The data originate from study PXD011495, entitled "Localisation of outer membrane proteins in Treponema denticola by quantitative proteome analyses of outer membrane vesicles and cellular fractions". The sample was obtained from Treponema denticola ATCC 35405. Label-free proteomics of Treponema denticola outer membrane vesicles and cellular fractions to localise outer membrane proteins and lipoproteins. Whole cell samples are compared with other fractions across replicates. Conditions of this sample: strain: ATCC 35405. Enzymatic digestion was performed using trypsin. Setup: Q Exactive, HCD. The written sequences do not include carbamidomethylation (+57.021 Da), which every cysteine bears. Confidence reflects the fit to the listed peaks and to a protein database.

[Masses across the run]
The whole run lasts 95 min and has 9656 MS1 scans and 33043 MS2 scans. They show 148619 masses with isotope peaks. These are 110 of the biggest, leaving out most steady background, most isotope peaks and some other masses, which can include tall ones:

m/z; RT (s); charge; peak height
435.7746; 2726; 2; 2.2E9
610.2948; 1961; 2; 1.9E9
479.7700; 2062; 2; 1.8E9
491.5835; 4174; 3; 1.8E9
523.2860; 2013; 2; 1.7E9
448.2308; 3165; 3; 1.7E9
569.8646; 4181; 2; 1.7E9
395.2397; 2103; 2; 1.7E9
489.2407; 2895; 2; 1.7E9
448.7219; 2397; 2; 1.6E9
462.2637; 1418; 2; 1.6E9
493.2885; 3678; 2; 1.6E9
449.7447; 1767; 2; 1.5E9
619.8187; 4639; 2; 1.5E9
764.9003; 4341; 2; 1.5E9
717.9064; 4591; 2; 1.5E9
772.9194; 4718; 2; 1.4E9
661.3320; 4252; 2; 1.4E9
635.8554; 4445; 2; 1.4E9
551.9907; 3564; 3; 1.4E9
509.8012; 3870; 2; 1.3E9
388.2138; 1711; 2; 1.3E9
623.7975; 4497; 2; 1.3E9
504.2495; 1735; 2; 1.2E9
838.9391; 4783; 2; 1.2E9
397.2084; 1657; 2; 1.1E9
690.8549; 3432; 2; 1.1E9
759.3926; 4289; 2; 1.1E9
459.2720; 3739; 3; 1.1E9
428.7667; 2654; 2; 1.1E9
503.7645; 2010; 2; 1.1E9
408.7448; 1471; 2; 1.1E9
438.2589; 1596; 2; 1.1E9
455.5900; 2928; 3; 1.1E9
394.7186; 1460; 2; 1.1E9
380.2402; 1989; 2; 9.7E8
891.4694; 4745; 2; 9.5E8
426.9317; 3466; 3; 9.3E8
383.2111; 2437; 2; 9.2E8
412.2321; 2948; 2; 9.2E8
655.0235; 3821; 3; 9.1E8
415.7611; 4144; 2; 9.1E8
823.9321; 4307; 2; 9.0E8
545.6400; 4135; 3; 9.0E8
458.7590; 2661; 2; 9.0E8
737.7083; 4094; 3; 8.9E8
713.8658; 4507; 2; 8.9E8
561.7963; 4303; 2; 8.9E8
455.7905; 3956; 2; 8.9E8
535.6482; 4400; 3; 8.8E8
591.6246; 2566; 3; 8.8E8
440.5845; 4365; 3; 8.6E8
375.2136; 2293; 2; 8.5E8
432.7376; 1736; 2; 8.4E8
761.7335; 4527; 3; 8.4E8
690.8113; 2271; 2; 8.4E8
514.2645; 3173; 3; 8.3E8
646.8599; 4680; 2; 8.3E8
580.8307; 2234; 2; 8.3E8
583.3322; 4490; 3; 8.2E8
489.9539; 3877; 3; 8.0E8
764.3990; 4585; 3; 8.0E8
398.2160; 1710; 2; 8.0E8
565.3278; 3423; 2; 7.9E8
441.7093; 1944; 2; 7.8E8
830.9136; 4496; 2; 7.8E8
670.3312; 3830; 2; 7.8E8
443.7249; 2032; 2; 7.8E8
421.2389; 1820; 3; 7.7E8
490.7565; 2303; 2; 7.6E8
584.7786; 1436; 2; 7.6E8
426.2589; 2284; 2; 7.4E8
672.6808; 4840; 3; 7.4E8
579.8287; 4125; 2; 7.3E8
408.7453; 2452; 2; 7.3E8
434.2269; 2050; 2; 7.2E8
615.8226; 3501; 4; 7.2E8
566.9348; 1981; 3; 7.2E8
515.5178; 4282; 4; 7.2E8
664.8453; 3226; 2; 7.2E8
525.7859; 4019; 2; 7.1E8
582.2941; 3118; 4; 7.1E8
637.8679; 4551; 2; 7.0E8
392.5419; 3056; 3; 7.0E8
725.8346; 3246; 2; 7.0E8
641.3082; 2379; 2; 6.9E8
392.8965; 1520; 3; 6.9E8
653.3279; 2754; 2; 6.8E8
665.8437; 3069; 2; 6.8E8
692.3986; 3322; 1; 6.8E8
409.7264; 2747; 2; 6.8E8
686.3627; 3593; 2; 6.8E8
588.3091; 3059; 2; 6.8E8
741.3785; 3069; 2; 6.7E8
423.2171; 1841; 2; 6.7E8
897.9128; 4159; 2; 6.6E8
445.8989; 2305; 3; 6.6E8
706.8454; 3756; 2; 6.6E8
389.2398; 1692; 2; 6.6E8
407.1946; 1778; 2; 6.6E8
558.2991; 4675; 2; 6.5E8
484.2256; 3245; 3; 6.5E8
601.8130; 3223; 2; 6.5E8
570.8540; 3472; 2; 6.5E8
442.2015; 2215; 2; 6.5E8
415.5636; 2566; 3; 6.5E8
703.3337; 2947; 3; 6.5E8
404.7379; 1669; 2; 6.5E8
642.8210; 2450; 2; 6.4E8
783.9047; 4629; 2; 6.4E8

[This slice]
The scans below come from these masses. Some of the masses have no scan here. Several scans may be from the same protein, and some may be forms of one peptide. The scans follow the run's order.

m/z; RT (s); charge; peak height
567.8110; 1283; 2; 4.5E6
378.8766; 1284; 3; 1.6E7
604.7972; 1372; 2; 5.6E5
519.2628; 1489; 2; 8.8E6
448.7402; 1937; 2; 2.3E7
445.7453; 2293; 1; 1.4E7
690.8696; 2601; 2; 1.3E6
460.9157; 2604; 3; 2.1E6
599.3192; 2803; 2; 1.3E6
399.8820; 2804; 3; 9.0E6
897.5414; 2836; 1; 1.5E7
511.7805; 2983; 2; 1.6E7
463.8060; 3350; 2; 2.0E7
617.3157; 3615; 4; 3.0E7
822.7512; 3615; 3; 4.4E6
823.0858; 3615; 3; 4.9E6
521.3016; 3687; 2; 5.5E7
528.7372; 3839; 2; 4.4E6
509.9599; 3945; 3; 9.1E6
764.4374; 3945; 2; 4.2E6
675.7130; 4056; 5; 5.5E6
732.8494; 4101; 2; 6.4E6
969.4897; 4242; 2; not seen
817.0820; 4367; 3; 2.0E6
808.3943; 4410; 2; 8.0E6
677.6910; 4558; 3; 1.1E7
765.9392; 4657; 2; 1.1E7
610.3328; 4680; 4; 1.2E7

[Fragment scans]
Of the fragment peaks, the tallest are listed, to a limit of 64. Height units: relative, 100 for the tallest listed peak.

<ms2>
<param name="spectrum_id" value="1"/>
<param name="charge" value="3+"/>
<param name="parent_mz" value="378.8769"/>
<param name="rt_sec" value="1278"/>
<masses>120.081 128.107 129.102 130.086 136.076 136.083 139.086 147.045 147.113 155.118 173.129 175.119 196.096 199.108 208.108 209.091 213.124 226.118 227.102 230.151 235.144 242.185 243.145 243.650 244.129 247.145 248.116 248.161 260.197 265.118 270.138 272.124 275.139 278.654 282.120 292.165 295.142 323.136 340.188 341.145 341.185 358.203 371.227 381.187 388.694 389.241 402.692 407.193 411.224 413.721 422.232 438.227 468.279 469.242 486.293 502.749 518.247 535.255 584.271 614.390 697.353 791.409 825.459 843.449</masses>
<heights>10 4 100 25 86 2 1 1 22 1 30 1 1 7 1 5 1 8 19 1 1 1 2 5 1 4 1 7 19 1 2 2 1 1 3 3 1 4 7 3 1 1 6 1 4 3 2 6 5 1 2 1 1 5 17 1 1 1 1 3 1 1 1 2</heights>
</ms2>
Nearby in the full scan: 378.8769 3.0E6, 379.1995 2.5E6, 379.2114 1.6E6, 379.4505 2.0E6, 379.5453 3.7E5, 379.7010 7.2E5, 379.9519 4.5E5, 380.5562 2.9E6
Peaks accounted for: 129.10 (y1-H2O), 130.09 (y1-NH3), 136.08 (imm. Y), 147.11 (y1), 199.11 (int(PE-CO)), 209.09 (int(PE-H2O)), 227.10 (int(PE)), 242.19 (y2-H2O), 243.15 (int(NK)), 243.65 (y4 2+), 244.13 (int(KD)), 260.20 (y2), 275.14 (b2-NH3), 292.17 (b2), 340.19 (int(PEL)), 371.23 (y3-H2O), 389.24 (y3), 407.19 (b3), 413.72 (y7-NH3 2+), 422.23 (y7 2+), 468.28 (y4-H2O), 469.24 (int(NKPE)), 486.29 (y4), 614.39 (y5)
Peptide: YKDNKPELK
How sure: high

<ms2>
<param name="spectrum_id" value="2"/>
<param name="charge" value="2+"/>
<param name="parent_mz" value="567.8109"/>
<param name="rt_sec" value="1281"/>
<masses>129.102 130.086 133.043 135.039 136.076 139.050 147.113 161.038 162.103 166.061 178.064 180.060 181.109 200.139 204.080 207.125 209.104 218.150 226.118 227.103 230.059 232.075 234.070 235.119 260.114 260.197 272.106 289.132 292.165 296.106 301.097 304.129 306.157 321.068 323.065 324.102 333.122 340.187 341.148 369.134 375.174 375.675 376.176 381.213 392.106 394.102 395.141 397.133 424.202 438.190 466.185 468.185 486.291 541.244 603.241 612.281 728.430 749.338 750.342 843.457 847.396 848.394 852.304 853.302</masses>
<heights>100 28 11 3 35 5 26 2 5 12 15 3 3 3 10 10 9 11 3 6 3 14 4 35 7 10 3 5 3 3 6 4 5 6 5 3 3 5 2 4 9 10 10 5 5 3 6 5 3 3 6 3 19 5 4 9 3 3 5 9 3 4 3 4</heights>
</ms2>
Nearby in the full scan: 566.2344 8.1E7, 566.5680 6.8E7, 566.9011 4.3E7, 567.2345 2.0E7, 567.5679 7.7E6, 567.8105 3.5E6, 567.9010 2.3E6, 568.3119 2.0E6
Same neutral mass as scan 1, in a different charge state and at about the same time. Recurring here: that scan's b2, y1, y2 and y4.
Peaks accounted for: 129.10 (y1-H2O), 130.09 (y1-NH3), 136.08 (imm. Y), 147.11 (y1), 260.20 (y2), 292.17 (b2), 340.19 (int(PEL)), 486.29 (y4), 728.43 (y6), 843.46 (y7)
Peptide: YKDNKPELK
How sure: high

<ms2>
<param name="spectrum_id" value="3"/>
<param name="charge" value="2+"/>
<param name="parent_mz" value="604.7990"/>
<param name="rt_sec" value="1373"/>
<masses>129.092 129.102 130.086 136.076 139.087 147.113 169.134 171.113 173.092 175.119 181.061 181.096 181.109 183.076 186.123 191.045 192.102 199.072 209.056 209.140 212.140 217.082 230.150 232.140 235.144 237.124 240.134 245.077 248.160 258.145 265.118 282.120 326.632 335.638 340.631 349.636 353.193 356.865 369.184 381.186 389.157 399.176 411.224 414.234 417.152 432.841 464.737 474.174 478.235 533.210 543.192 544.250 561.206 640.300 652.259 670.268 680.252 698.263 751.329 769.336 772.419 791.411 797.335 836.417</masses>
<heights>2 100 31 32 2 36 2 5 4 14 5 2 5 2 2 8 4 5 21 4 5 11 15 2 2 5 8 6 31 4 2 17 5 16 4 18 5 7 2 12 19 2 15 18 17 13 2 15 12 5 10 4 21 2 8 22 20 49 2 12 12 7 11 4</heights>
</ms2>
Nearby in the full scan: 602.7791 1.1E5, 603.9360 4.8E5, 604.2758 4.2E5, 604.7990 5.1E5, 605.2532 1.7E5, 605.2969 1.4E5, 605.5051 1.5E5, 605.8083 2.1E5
Peaks accounted for: 129.10 (y1-H2O), 130.09 (y1-NH3), 147.11 (y1), 217.08 (a2), 230.15 (y2-CH4SO), 245.08 (b2), 381.19 (y3), 414.23 (y4-CH4SO), 478.24 (y4), 772.42 (y8-CH4SO), 836.42 (y8)
Peptide: DEKGTSLPSM[+15.9949]K
How sure: low

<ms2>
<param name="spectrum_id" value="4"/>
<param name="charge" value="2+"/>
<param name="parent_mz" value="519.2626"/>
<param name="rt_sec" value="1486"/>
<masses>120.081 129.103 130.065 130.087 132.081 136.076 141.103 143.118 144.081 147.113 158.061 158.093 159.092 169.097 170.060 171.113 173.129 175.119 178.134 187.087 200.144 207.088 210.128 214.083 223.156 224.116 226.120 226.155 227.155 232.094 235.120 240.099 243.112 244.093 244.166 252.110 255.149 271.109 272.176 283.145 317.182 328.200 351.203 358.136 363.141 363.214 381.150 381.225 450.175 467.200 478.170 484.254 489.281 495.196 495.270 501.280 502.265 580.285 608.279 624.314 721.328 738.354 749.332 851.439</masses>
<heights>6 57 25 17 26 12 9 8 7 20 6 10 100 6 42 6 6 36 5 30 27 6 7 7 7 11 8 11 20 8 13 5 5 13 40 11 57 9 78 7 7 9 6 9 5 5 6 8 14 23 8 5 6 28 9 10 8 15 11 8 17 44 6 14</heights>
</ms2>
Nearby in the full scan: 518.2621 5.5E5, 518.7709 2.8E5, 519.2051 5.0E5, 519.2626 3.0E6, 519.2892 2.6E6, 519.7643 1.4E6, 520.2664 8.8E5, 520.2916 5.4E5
Peaks accounted for: 129.10 (y1-H2O), 130.09 (y1-NH3), 147.11 (y1), 159.09 (imm. W), 226.16 (y2-H2O), 244.17 (y2), 272.18 (a2), 358.14 (int(NEN)), 363.14 (int(ENH-H2O)), 363.21 (y3-H2O), 381.15 (int(ENH)), 381.23 (y3), 495.20 (int(NENH)), 495.27 (y4), 624.31 (y5), 721.33 (y6-NH3), 738.35 (y6), 851.44 (y7)
Peptide: WINENHPK
How sure: high

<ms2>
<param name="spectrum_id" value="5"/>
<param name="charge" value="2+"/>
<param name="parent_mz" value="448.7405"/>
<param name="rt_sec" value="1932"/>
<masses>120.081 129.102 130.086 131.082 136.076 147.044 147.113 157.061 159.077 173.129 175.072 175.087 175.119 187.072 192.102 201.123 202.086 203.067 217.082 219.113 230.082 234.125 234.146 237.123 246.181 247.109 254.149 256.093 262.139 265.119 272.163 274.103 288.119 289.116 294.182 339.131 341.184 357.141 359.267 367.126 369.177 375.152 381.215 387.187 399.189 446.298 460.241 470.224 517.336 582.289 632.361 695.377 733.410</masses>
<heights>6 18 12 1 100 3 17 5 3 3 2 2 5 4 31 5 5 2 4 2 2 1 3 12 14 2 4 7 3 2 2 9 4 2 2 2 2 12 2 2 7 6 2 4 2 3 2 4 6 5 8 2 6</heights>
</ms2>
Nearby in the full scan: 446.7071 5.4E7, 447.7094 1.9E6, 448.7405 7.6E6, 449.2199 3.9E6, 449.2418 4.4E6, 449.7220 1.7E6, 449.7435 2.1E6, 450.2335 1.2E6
Peaks accounted for: 129.10 (y1-H2O), 130.09 (y1-NH3), 131.08 (int(AS-CO)), 136.08 (imm. Y), 147.11 (y1), 159.08 (int(AS)), 173.13 (int(SI-CO)), 187.07 (int(DA)), 201.12 (int(SI)), 217.08 (int(TD)), 237.12 (a2), 246.18 (y2), 247.11 (b2-H2O), 254.15 (int(ASI-H2O)), 256.09 (int(DAS-H2O)), 265.12 (b2), 272.16 (int(ASI)), 274.10 (int(DAS)), 288.12 (int(TDA)), 359.27 (y3), 375.15 (int(TDAS)), 387.19 (int(DASI)), 446.30 (y4), 517.34 (y5), 632.36 (y6), 733.41 (y7)
Peptide: YTDASIVK
How sure: high

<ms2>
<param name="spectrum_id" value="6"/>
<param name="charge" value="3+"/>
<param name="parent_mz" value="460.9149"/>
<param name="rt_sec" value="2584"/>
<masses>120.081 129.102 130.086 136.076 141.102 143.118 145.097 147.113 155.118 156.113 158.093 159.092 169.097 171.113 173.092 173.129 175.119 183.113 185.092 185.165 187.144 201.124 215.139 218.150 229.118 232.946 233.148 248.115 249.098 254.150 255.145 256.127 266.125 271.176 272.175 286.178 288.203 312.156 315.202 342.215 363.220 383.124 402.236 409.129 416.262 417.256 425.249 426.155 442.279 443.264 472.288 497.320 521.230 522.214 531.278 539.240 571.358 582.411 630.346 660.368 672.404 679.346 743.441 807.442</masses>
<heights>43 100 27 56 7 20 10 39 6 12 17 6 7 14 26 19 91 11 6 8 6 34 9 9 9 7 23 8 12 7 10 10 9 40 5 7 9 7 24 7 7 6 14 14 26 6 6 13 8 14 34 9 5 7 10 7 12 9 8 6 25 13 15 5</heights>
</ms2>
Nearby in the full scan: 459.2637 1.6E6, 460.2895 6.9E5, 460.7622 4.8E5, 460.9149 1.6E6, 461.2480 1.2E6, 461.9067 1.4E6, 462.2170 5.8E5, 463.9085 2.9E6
Peaks accounted for: 129.10 (y1-H2O), 130.09 (y1-NH3), 147.11 (y1), 201.12 (y2-NH3), 218.15 (y2), 248.12 (b2-H2O), 249.10 (b2-NH3), 256.13 (int(SPA)), 266.13 (b2), 315.20 (y3), 402.24 (y4), 409.13 (b3-NH3), 426.16 (b3), 521.23 (b4-H2O), 522.21 (b4-NH3), 531.28 (y5), 539.24 (b4), 630.35 (y6)
Peptide: QHCLVIVESPAK
How sure: high

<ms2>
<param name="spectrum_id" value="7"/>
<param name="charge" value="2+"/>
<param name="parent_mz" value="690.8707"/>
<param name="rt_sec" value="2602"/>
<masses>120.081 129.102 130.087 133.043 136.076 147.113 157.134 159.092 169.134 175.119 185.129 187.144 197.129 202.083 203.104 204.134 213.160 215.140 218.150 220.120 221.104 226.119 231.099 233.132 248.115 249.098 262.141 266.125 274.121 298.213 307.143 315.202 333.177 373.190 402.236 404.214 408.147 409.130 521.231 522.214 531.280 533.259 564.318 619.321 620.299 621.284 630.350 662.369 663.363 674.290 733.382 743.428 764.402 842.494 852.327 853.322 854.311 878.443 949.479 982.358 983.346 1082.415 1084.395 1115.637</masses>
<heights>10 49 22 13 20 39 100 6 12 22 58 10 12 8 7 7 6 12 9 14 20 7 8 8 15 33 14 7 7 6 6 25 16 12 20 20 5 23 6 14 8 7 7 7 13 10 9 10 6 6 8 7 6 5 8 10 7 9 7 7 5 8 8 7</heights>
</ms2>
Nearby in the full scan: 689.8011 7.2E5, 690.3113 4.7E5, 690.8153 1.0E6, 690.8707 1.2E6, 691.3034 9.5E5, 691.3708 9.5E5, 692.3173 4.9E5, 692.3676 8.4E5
Same neutral mass as scan 6, at another charge and at about the same time. Shared peaks include scan 6's b2, y1, y2, y3, y4, y5 and y6.
Peaks accounted for: 129.10 (y1-H2O), 130.09 (y1-NH3), 133.04 (imm. C(cam)), 147.11 (y1), 218.15 (y2), 248.12 (b2-H2O), 249.10 (b2-NH3), 266.13 (b2), 315.20 (y3), 373.19 (int(CLV)), 402.24 (y4), 408.15 (b3-H2O), 409.13 (b3-NH3), 521.23 (b4-H2O), 522.21 (b4-NH3), 531.28 (y5), 620.30 (b5-H2O), 621.28 (b5-NH3), 630.35 (y6), 733.38 (b6-H2O), 743.43 (y7), 842.49 (y8)
Peptide: QHCLVIVESPAK
How sure: high

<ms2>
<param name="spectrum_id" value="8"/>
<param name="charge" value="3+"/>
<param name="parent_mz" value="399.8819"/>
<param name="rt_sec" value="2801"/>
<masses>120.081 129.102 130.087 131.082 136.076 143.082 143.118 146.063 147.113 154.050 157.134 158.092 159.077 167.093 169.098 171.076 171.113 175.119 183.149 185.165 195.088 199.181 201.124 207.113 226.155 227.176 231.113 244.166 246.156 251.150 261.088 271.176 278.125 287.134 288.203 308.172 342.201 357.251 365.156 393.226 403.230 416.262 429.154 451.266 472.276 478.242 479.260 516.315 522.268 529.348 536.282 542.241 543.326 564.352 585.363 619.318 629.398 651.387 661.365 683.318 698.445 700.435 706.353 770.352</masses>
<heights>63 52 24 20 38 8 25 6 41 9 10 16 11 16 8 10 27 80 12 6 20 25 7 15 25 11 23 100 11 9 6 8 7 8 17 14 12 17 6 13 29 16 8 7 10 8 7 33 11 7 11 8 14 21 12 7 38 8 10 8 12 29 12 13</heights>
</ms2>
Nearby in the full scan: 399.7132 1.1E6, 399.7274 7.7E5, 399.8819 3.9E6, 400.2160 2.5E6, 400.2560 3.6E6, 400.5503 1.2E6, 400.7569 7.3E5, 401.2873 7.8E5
Peaks accounted for: 129.10 (y1-H2O), 130.09 (y1-NH3), 131.08 (a2), 147.11 (y1), 159.08 (b2), 226.16 (y2-H2O), 244.17 (y2), 308.17 (int(GHL)), 342.20 (int(LID)), 357.25 (y3), 429.15 (int(SM[+15.9949]GH)), 472.28 (y4), 479.26 (int(HLID)), 585.36 (y5), 698.45 (y6)
Peptide: ASM[+15.9949]GHLIDLPK
How sure: high
Apparently also in the isolation window: VALIVER/2 at m/z 400.26, with 171.11 (b2), 175.12 (y1), 403.23 (y3), 516.32 (y4), 629.40 (y5), 700.44 (y6)

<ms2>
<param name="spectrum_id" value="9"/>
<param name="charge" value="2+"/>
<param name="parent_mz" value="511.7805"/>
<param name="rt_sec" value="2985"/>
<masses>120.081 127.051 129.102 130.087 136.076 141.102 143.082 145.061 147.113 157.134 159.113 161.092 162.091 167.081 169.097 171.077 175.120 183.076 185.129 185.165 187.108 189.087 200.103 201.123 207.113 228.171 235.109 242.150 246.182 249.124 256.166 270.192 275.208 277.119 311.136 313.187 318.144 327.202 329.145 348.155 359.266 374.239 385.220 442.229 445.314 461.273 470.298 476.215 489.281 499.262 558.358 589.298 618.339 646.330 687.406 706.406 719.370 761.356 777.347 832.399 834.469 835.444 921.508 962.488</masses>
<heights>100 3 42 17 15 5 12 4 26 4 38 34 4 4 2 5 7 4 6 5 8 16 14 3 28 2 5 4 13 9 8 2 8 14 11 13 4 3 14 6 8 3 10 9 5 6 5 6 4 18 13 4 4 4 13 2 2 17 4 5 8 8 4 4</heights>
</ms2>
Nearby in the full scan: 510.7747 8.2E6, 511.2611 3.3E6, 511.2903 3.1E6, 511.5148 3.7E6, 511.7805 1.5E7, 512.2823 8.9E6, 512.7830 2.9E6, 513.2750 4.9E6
Peaks accounted for: 120.08 (imm. F), 129.10 (y1-H2O), 130.09 (y1-NH3), 147.11 (y1), 161.09 (a2), 171.08 (b2-H2O), 189.09 (b2), 228.17 (y2-H2O), 246.18 (y2), 311.14 (int(EAQ-H2O)), 313.19 (int(AQL)), 318.14 (b3-H2O), 329.15 (int(EAQ)), 348.16 (int(FEA)), 359.27 (y3), 442.23 (int(EAQL)), 470.30 (y4-NH3), 476.22 (int(FEAQ)), 558.36 (y5), 687.41 (y6), 834.47 (y7), 921.51 (y8)
Peptide: TSFEAQLVK
How sure: high

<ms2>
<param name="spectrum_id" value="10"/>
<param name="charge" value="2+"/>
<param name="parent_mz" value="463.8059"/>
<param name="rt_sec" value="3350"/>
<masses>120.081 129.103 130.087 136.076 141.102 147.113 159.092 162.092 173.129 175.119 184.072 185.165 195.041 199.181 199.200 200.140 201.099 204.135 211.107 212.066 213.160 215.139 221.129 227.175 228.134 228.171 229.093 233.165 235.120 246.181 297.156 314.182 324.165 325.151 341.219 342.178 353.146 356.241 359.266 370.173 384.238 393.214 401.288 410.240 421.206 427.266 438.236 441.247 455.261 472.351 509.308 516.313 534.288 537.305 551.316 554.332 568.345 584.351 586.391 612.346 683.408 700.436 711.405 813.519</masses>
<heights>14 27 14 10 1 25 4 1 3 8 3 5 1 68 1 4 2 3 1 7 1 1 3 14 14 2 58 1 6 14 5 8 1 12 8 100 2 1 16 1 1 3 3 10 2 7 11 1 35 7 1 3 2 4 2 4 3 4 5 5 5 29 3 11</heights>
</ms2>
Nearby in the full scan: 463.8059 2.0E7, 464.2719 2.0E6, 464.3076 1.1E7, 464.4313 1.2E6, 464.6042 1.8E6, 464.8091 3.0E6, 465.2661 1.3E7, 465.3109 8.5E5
Peaks accounted for: 129.10 (y1-H2O), 130.09 (y1-NH3), 147.11 (y1), 185.17 (int(LV-CO)), 199.18 (a2), 200.14 (int(IN-CO)), 201.10 (int(NN-CO)), 213.16 (int(LV)), 227.18 (b2), 228.13 (int(IN)), 228.17 (y2-H2O), 229.09 (int(NN)), 246.18 (y2), 341.22 (b3), 342.18 (int(INN)), 359.27 (y3), 427.27 (a4), 438.24 (b4-NH3), 455.26 (b4), 472.35 (y4), 551.32 (b5-NH3), 568.35 (b5), 586.39 (y5), 683.41 (y6-NH3), 700.44 (y6), 813.52 (y7)
Peptide: IINNLLVK
How sure: high

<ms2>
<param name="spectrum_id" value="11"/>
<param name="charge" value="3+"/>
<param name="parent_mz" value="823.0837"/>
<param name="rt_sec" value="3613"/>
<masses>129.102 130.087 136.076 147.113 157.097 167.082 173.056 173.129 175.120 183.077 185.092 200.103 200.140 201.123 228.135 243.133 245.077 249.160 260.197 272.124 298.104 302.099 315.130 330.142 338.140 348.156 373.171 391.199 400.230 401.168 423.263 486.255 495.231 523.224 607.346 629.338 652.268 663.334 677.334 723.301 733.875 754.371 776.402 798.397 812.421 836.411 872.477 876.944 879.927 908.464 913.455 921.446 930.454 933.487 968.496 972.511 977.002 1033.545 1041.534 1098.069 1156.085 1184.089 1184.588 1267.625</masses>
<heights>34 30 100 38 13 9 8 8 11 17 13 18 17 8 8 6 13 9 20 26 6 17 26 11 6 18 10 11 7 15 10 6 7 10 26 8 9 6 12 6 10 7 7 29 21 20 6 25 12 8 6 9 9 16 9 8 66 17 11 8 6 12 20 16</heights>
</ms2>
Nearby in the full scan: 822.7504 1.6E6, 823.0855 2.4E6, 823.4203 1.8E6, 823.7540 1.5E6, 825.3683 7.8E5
Peaks accounted for: 129.10 (y1-H2O), 130.09 (y1-NH3), 136.08 (imm. Y), 147.11 (y1), 157.10 (int(PS-CO)), 167.08 (int(PS-H2O)), 183.08 (b2-NH3), 185.09 (int(PS)), 200.10 (b2), 243.13 (int(IE)), 260.20 (y2), 298.10 (b3-NH3), 315.13 (b3), 348.16 (int(PSY)), 423.26 (y3), 495.23 (a5), 523.22 (b5), 607.35 (y5), 652.27 (b6), 677.33 (b12 2+), 723.30 (b7), 733.88 (b13 2+), 798.40 (b14 2+), 872.48 (y14 2+), 879.93 (b15 2+), 921.45 (b16-H2O 2+), 930.45 (b16 2+), 972.51 (y16 2+)
Peptide: AQDAHEAIRPTYIEYTPSYLK as its M+1 isotope
How sure: high

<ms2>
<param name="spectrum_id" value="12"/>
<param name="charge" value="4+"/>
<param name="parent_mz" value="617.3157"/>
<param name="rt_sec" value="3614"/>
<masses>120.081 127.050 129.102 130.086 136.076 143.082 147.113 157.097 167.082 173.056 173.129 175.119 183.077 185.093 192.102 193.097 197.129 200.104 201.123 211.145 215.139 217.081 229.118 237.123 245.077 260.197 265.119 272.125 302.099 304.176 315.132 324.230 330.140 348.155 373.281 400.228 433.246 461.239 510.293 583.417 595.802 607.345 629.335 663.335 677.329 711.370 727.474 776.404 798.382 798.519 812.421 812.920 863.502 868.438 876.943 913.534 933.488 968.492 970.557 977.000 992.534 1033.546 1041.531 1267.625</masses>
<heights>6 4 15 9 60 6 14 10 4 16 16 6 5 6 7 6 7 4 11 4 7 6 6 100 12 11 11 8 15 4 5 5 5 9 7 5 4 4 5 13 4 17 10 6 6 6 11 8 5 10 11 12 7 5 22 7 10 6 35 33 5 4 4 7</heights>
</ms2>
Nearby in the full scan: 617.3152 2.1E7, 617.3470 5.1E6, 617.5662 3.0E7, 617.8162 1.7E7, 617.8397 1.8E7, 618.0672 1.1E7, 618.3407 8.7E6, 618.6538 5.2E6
Peaks accounted for: 120.08 (imm. F), 129.10 (a2), 157.10 (b2), 175.12 (y1), 272.13 (b3), 302.10 (int(GDE)), 400.23 (y4), 629.34 (y6), 776.40 (y7), 812.42 (y14 2+), 812.92 (y14 2+ isotope), 868.44 (y15-NH3 2+), 876.94 (y15 2+), 933.49 (y16 2+), 968.49 (y17-NH3 2+), 977.00 (y17 2+), 1033.55 (y18 2+), 1041.53 (y9), 1267.63 (y11)
Peptide: VGDEISIESLRPEQHFTQGPAR
How sure: high

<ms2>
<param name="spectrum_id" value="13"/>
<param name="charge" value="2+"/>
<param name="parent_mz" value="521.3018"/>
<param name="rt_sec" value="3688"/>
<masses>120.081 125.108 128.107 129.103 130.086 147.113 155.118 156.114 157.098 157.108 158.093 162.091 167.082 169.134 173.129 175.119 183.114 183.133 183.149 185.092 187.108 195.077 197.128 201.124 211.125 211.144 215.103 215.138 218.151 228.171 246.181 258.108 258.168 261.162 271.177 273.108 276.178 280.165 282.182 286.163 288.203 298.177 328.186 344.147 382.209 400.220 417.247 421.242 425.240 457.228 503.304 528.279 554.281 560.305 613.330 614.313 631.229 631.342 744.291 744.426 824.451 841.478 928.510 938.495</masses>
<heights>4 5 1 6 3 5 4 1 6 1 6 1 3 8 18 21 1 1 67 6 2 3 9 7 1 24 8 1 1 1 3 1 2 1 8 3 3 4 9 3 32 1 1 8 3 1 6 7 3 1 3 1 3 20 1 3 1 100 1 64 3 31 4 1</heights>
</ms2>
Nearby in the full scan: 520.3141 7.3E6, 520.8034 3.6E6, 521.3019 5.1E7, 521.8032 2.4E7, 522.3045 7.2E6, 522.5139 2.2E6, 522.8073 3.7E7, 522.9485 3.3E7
Peaks accounted for: 157.11 (y1-H2O), 158.09 (y1-NH3), 173.13 (a2), 175.12 (y1), 183.11 (b2-H2O), 183.15 (int(IP-CO)), 201.12 (b2), 211.14 (int(IP)), 280.17 (b3-H2O), 282.18 (int(PLA)), 298.18 (b3), 421.24 (y7 2+), 425.24 (b8-H2O 2+), 457.23 (int(AKCP)), 560.31 (y4), 614.31 (y5-NH3), 631.34 (y5), 744.43 (y6), 824.45 (y7-NH3), 841.48 (y7)
Peptide: SIPLAKCPR
How sure: medium

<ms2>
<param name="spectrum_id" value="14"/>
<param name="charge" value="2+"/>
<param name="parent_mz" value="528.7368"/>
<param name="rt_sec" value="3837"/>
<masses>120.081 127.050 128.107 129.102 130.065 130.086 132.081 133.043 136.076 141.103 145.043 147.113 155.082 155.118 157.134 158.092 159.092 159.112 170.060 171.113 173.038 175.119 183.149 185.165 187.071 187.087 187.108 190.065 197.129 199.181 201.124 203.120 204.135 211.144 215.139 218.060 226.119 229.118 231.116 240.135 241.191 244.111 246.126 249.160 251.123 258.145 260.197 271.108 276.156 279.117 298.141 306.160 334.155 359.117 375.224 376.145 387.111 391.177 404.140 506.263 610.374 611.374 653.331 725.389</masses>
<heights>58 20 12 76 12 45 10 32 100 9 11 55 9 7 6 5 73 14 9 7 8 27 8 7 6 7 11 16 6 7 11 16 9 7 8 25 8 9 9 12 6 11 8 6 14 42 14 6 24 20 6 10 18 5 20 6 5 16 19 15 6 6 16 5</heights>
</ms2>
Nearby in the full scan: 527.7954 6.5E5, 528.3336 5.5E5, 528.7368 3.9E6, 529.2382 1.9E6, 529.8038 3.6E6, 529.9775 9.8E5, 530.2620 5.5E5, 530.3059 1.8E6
Peaks accounted for: 120.08 (imm. F), 129.10 (y1-H2O), 130.09 (y1-NH3), 133.04 (a1), 147.11 (y1), 159.09 (imm. W), 190.07 (a2), 201.12 (int(VE-CO)), 203.12 (int(MV-CO)), 218.06 (b2), 229.12 (int(VE)), 231.12 (int(MV)), 251.12 (int(FM-CO)), 258.15 (y2-H2O), 276.16 (y2), 279.12 (int(FM)), 306.16 (int(WF-CO)), 334.16 (int(WF)), 375.22 (y3), 376.15 (a3), 391.18 (int(GWF)), 404.14 (b3), 506.26 (y4), 653.33 (y5)
Peptide: CGWFMVEK
How sure: high

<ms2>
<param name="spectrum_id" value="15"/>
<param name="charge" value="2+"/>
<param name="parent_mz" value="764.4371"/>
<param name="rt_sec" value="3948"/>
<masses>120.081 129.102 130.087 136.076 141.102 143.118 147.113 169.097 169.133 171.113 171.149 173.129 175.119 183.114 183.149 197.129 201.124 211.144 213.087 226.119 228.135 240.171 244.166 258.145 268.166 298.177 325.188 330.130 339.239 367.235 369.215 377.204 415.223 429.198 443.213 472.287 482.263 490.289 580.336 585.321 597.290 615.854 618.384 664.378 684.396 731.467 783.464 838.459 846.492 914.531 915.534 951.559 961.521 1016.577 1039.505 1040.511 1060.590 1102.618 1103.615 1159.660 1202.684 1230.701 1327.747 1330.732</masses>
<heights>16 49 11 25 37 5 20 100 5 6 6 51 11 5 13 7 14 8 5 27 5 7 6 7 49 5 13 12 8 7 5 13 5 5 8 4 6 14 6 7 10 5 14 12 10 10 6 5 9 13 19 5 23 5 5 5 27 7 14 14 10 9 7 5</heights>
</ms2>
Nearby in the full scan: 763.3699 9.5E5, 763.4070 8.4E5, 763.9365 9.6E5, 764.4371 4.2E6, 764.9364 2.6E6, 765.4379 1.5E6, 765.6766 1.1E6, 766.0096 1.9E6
Peaks accounted for: 129.10 (y1-H2O), 130.09 (y1-NH3), 147.11 (y1), 173.13 (a2), 183.11 (b2-H2O), 201.12 (b2), 258.15 (y2-H2O), 268.17 (int(PAV)), 298.18 (b3), 330.13 (int(VDD)), 367.24 (int(PAVV)), 369.22 (b4), 377.20 (y3), 429.20 (int(VVDD)), 443.21 (int(VDDI)), 482.26 (int(PAVVD)), 490.29 (y4), 580.34 (y10 2+), 597.29 (int(PAVVDD)), 615.85 (y11 2+), 618.38 (y5), 664.38 (y12 2+), 731.47 (y6), 846.49 (y7), 961.52 (y8), 1060.59 (y9), 1159.66 (y10), 1230.70 (y11), 1327.75 (y12)
Peptide: SLPAVVDDIKITEK
How sure: high

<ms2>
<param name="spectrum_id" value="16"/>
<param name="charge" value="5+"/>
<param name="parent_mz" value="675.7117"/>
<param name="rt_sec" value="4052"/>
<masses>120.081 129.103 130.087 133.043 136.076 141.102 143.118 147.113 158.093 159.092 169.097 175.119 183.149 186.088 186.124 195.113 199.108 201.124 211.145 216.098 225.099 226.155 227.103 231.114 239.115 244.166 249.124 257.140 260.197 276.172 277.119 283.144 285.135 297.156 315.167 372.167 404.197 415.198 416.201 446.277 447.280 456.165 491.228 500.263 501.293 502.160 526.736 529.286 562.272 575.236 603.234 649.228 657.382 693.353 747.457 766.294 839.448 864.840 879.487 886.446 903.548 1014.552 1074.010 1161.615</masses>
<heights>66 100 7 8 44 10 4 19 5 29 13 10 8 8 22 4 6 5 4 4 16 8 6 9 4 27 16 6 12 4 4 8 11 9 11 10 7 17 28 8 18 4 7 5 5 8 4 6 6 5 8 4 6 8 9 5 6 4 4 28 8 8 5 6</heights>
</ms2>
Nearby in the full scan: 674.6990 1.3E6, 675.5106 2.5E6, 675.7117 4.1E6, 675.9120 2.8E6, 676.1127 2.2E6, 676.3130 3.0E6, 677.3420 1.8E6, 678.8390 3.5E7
Peaks accounted for: 120.08 (imm. F), 129.10 (y1-H2O), 130.09 (y1-NH3), 133.04 (imm. C(cam)), 136.08 (imm. Y), 147.11 (y1), 169.10 (b2-NH3), 186.12 (b2), 226.16 (y2-H2O), 244.17 (y2), 297.16 (b3-H2O), 315.17 (b3), 372.17 (int(SHF)), 404.20 (y3), 456.17 (int(GCTH)), 491.23 (y4), 500.26 (y13 3+), 502.16 (int(PECD)), 562.27 (y5), 649.23 (int(PECDF)), 693.35 (y12 2+), 864.84 (b14 2+), 886.45 (y8), 1014.55 (y9), 1074.01 (y18 2+), 1161.62 (y10)
Peptide: GKEFYGCTHFPECDFISHFKPINASCPK as its M+1 isotope
How sure: high

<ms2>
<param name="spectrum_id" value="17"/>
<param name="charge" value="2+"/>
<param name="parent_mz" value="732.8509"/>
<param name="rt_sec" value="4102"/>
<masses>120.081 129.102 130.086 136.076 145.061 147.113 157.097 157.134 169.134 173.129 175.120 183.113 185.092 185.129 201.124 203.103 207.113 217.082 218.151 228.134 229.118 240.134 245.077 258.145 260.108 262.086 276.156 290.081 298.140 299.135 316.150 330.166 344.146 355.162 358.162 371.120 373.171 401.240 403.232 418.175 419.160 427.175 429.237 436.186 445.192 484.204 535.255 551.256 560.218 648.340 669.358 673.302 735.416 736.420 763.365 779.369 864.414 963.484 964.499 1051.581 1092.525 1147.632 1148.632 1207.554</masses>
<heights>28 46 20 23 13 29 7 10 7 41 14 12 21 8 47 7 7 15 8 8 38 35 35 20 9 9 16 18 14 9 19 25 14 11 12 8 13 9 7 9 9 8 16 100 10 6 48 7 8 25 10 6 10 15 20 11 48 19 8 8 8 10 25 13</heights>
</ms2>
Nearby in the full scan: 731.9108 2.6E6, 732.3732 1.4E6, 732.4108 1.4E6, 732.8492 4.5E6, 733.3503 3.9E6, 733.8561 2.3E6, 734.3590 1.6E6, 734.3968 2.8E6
Peaks accounted for: 129.10 (y1-H2O), 130.09 (y1-NH3), 145.06 (b2), 147.11 (y1), 173.13 (int(SL-CO)), 183.11 (int(SL-H2O)), 201.12 (int(SL)), 217.08 (int(TD)), 229.12 (int(LD)), 240.13 (b3-H2O), 245.08 (int(DE)), 258.15 (b3), 260.11 (int(VC)), 262.09 (int(CE-CO)), 276.16 (y2), 290.08 (int(CE)), 298.14 (int(SLD-H2O)), 316.15 (int(SLD)), 330.17 (int(EVT)), 344.15 (int(DEV)), 355.16 (b4-H2O), 358.16 (int(LDE)), 373.17 (b4), 418.18 (y3-H2O), 419.16 (y3-NH3), 429.24 (int(VTDI)), 436.19 (y3), 445.19 (int(SLDE)), 484.20 (b5-H2O), 535.26 (y4), 648.34 (y5), 763.37 (y6), 864.41 (y7), 963.48 (y8), 1092.53 (y9), 1207.55 (y10)
Peptide: GSLDEVTDIVCEK
How sure: high

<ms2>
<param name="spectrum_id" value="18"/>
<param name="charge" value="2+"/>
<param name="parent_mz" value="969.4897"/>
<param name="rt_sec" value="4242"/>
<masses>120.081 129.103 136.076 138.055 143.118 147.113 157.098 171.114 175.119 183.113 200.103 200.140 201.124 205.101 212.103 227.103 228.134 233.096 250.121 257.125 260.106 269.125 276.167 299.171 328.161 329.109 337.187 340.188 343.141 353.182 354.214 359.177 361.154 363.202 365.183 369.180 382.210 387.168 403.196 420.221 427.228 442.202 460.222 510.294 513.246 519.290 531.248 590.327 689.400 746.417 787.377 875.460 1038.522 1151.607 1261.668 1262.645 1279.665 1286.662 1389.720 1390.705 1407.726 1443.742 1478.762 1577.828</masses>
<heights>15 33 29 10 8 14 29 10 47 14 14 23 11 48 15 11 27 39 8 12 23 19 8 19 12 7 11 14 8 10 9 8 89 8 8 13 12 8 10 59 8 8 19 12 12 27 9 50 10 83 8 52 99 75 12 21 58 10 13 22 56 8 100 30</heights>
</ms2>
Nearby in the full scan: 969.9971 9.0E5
Peaks accounted for: 129.10 (int(GV-CO)), 136.08 (imm. Y), 143.12 (int(VA-CO)), 157.10 (int(GV)), 171.11 (int(VA)), 175.12 (y1), 200.10 (int(AQ)), 200.14 (int(QV-CO)), 205.10 (a2), 228.13 (int(QV)), 233.10 (b2), 257.13 (int(QQ)), 260.11 (int(MQ)), 276.17 (y2), 299.17 (int(QVA)), 328.16 (int(AQQ)), 343.14 (b3-H2O), 359.18 (int(MQV)), 361.15 (b3), 363.20 (y3), 403.20 (y4-NH3), 420.22 (y4), 427.23 (int(QVAQ)), 460.22 (b4), 513.25 (b5-H2O), 519.29 (y5), 590.33 (y6), 689.40 (y7), 746.42 (y8), 787.38 (b7), 875.46 (y9), 1038.52 (y10), 1151.61 (y11), 1262.65 (y12-NH3), 1279.67 (y12), 1389.72 (y13-H2O), 1390.71 (y13-NH3), 1407.73 (y13), 1478.76 (y14), 1577.83 (y15)
Peptide: TMQVAQQLYEGVAVGSTR
How sure: high

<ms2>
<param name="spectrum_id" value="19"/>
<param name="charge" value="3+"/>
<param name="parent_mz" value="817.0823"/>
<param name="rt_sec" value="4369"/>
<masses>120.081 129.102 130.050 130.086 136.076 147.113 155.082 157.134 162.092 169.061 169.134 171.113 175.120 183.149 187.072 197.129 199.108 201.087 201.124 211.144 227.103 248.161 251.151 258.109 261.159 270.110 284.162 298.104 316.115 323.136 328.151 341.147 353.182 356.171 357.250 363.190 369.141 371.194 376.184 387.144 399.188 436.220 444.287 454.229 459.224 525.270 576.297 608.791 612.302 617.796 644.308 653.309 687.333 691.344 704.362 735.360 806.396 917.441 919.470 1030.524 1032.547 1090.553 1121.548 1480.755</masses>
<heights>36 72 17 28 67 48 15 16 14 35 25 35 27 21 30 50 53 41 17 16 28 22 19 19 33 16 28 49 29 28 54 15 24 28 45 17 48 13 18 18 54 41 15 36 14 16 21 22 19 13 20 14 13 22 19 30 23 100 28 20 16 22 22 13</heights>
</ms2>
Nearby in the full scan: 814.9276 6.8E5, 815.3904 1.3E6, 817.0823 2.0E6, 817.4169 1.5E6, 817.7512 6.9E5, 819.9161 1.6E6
Peaks accounted for: 120.08 (imm. F), 129.10 (y1-H2O), 130.09 (y1-NH3), 147.11 (y1), 169.06 (b2-H2O), 187.07 (b2), 258.11 (int(GEA)), 298.10 (b3-H2O), 316.12 (b3), 356.17 (int(AFH)), 357.25 (y3), 369.14 (b4-H2O), 371.19 (int(GEAI)), 444.29 (y4), 459.22 (y8 2+), 608.79 (b11-H2O 2+), 617.80 (b11 2+), 644.31 (b12-H2O 2+), 653.31 (b12 2+), 691.34 (y6), 917.44 (y8), 1030.52 (y9), 1480.76 (y13)
Peptide: EGEAIAFHLHEALLPECSSPIK as its M+1 isotope
How sure: high

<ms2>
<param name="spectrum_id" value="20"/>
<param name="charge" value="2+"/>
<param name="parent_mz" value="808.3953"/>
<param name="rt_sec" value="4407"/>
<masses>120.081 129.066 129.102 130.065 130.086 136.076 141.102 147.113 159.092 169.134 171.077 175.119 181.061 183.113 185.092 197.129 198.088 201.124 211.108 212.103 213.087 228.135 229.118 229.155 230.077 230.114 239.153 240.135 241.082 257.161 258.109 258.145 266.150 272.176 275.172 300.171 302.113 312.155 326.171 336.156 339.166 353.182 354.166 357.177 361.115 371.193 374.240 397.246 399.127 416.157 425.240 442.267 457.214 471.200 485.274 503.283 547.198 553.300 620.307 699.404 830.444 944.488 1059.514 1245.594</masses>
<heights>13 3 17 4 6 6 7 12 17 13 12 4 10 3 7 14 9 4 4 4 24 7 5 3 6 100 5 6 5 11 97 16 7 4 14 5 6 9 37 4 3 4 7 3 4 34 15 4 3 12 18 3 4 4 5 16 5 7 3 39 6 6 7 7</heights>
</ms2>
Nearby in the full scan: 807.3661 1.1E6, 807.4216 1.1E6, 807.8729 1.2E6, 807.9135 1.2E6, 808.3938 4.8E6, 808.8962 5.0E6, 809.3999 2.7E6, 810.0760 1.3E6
Peaks accounted for: nothing assigned
Peptide: no confident match

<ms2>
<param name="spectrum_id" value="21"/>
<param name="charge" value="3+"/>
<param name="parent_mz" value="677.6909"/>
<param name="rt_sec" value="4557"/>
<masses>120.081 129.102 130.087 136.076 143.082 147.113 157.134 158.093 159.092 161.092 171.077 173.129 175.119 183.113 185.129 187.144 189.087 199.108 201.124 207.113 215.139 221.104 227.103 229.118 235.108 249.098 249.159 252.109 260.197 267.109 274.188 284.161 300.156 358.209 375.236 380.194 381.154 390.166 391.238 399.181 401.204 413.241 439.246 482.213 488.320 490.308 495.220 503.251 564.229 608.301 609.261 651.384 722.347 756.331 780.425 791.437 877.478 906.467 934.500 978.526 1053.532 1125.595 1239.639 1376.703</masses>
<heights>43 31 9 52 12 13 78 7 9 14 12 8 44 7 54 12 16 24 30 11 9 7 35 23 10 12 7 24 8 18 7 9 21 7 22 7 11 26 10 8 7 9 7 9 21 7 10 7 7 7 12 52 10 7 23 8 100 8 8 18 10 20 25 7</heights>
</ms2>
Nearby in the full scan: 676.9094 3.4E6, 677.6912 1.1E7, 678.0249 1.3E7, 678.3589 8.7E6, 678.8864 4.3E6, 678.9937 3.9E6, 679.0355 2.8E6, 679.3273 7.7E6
Peaks accounted for: 120.08 (imm. F), 136.08 (imm. Y), 157.13 (a2), 158.09 (y1-NH3), 173.13 (int(TV-CO)), 175.12 (y1), 183.11 (int(TV-H2O)), 185.13 (b2), 187.14 (int(IT-CO)), 199.11 (int(TP)), 201.12 (int(TV)), 215.14 (int(IT)), 227.10 (int(PE)), 229.12 (int(ID)), 249.10 (int(EH-H2O)), 252.11 (int(HN)), 267.11 (int(EH)), 274.19 (y2), 300.16 (int(AID)), 358.21 (y3-NH3), 375.24 (y3), 380.19 (int(IEH)), 381.15 (int(EHN)), 390.17 (int(PEY)), 399.18 (int(HNF)), 413.24 (b4), 439.25 (y7 2+), 488.32 (y4), 495.22 (int(DIEH)), 503.25 (int(PEYI)), 651.38 (y5), 780.43 (y6), 877.48 (y7), 906.47 (b8), 978.53 (y8), 1053.53 (b9), 1125.60 (y9), 1239.64 (y10), 1376.70 (y11)
Peptide: LAIDIEHNFTPEYITVR
How sure: high

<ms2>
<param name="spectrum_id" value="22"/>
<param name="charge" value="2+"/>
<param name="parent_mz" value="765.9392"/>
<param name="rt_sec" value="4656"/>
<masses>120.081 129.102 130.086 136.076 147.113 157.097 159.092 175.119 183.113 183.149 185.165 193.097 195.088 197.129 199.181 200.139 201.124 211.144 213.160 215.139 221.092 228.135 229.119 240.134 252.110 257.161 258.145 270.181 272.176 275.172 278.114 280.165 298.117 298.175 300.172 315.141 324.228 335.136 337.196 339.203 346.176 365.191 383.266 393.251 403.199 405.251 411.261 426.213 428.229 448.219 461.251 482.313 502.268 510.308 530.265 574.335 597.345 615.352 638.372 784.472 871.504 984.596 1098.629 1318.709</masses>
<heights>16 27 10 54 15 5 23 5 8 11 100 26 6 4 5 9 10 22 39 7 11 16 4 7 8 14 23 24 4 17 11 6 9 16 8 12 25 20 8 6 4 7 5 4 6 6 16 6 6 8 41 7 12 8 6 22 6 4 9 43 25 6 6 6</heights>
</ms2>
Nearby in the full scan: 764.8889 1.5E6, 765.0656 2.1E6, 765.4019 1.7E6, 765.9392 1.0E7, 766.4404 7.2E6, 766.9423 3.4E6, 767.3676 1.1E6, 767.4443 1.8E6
Peaks accounted for: 129.10 (y1-H2O), 130.09 (y1-NH3), 136.08 (imm. Y), 147.11 (y1), 157.10 (int(VG)), 159.09 (imm. W), 183.11 (int(LS-H2O)), 183.15 (int(PL-CO)), 185.17 (a2), 193.10 (int(GY-CO)), 200.14 (int(NL-CO)), 201.12 (int(LS)), 211.14 (int(PL)), 213.16 (b2), 221.09 (int(GY)), 228.14 (int(NL)), 257.16 (y2-H2O), 258.15 (y2-NH3), 270.18 (b3), 272.18 (int(LW-CO)), 275.17 (y2), 278.11 (int(YN)), 280.17 (int(LSP-H2O)), 298.18 (int(LSP)), 300.17 (int(LW)), 324.23 (int(PLL)), 335.14 (int(GYN)), 411.26 (int(LSPL)), 428.23 (int(LWQ)), 448.22 (int(GYNL)), 461.25 (y3), 510.31 (int(PLLW)), 530.27 (b5-NH3), 574.34 (y4), 784.47 (y6), 871.50 (y7), 984.60 (y8), 1098.63 (y9), 1318.71 (y11)
Peptide: LVGYNLSPLLWQK
How sure: high

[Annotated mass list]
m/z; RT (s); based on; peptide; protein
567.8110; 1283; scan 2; YKDNKPELK; topA
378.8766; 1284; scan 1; YKDNKPELK; topA
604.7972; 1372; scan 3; DEKGTSLPSM[+15.9949]K (only a guess); topA, if the peptide is right
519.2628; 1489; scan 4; WINENHPK; topA
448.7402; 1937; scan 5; YTDASIVK; topA
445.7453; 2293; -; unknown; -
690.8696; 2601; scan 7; QHCLVIVESPAK; topA
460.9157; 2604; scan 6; QHCLVIVESPAK; topA
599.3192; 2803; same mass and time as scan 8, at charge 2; ASM[+15.9949]GHLIDLPK; topA
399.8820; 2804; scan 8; ASM[+15.9949]GHLIDLPK; topA
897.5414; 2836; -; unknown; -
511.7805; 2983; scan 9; TSFEAQLVK; topA
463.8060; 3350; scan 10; IINNLLVK; topA
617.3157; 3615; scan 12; VGDEISIESLRPEQHFTQGPAR; topA
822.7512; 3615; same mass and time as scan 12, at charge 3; VGDEISIESLRPEQHFTQGPAR; topA
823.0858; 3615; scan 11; AQDAHEAIRPTYIEYTPSYLK as its M+1 isotope; topA
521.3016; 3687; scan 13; SIPLAKCPR (uncertain); topA, if the peptide is right
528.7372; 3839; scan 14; CGWFMVEK; topA
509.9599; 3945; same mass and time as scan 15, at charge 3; SLPAVVDDIKITEK; topA
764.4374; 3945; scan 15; SLPAVVDDIKITEK; topA
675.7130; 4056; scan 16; GKEFYGCTHFPECDFISHFKPINASCPK as its M+1 isotope; topA
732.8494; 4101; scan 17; GSLDEVTDIVCEK; topA
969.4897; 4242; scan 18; TMQVAQQLYEGVAVGSTR; topA
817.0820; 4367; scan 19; EGEAIAFHLHEALLPECSSPIK as its M+1 isotope; topA
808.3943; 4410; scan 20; unknown; -
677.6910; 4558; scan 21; LAIDIEHNFTPEYITVR; topA
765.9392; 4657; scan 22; LVGYNLSPLLWQK; topA
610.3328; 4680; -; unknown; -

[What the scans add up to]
- Scans 1, 2, 4, 5, 6, 7, 8, 9, 10, 11, 12, 14, 15, 16, 17, 18, 19, 21 and 22: 17 peptides of DNA topoisomerase 1 (topA, Q73NE5). These scans cover residues 20-31, 47-57, 60-76, 104-125, 164-176, 221-238, 252-265, 293-310, 335-342, 357-377, 453-482, 523-530, 585-597 and 650-685 of its 721 residues. Scans 3 and 13 may belong here too.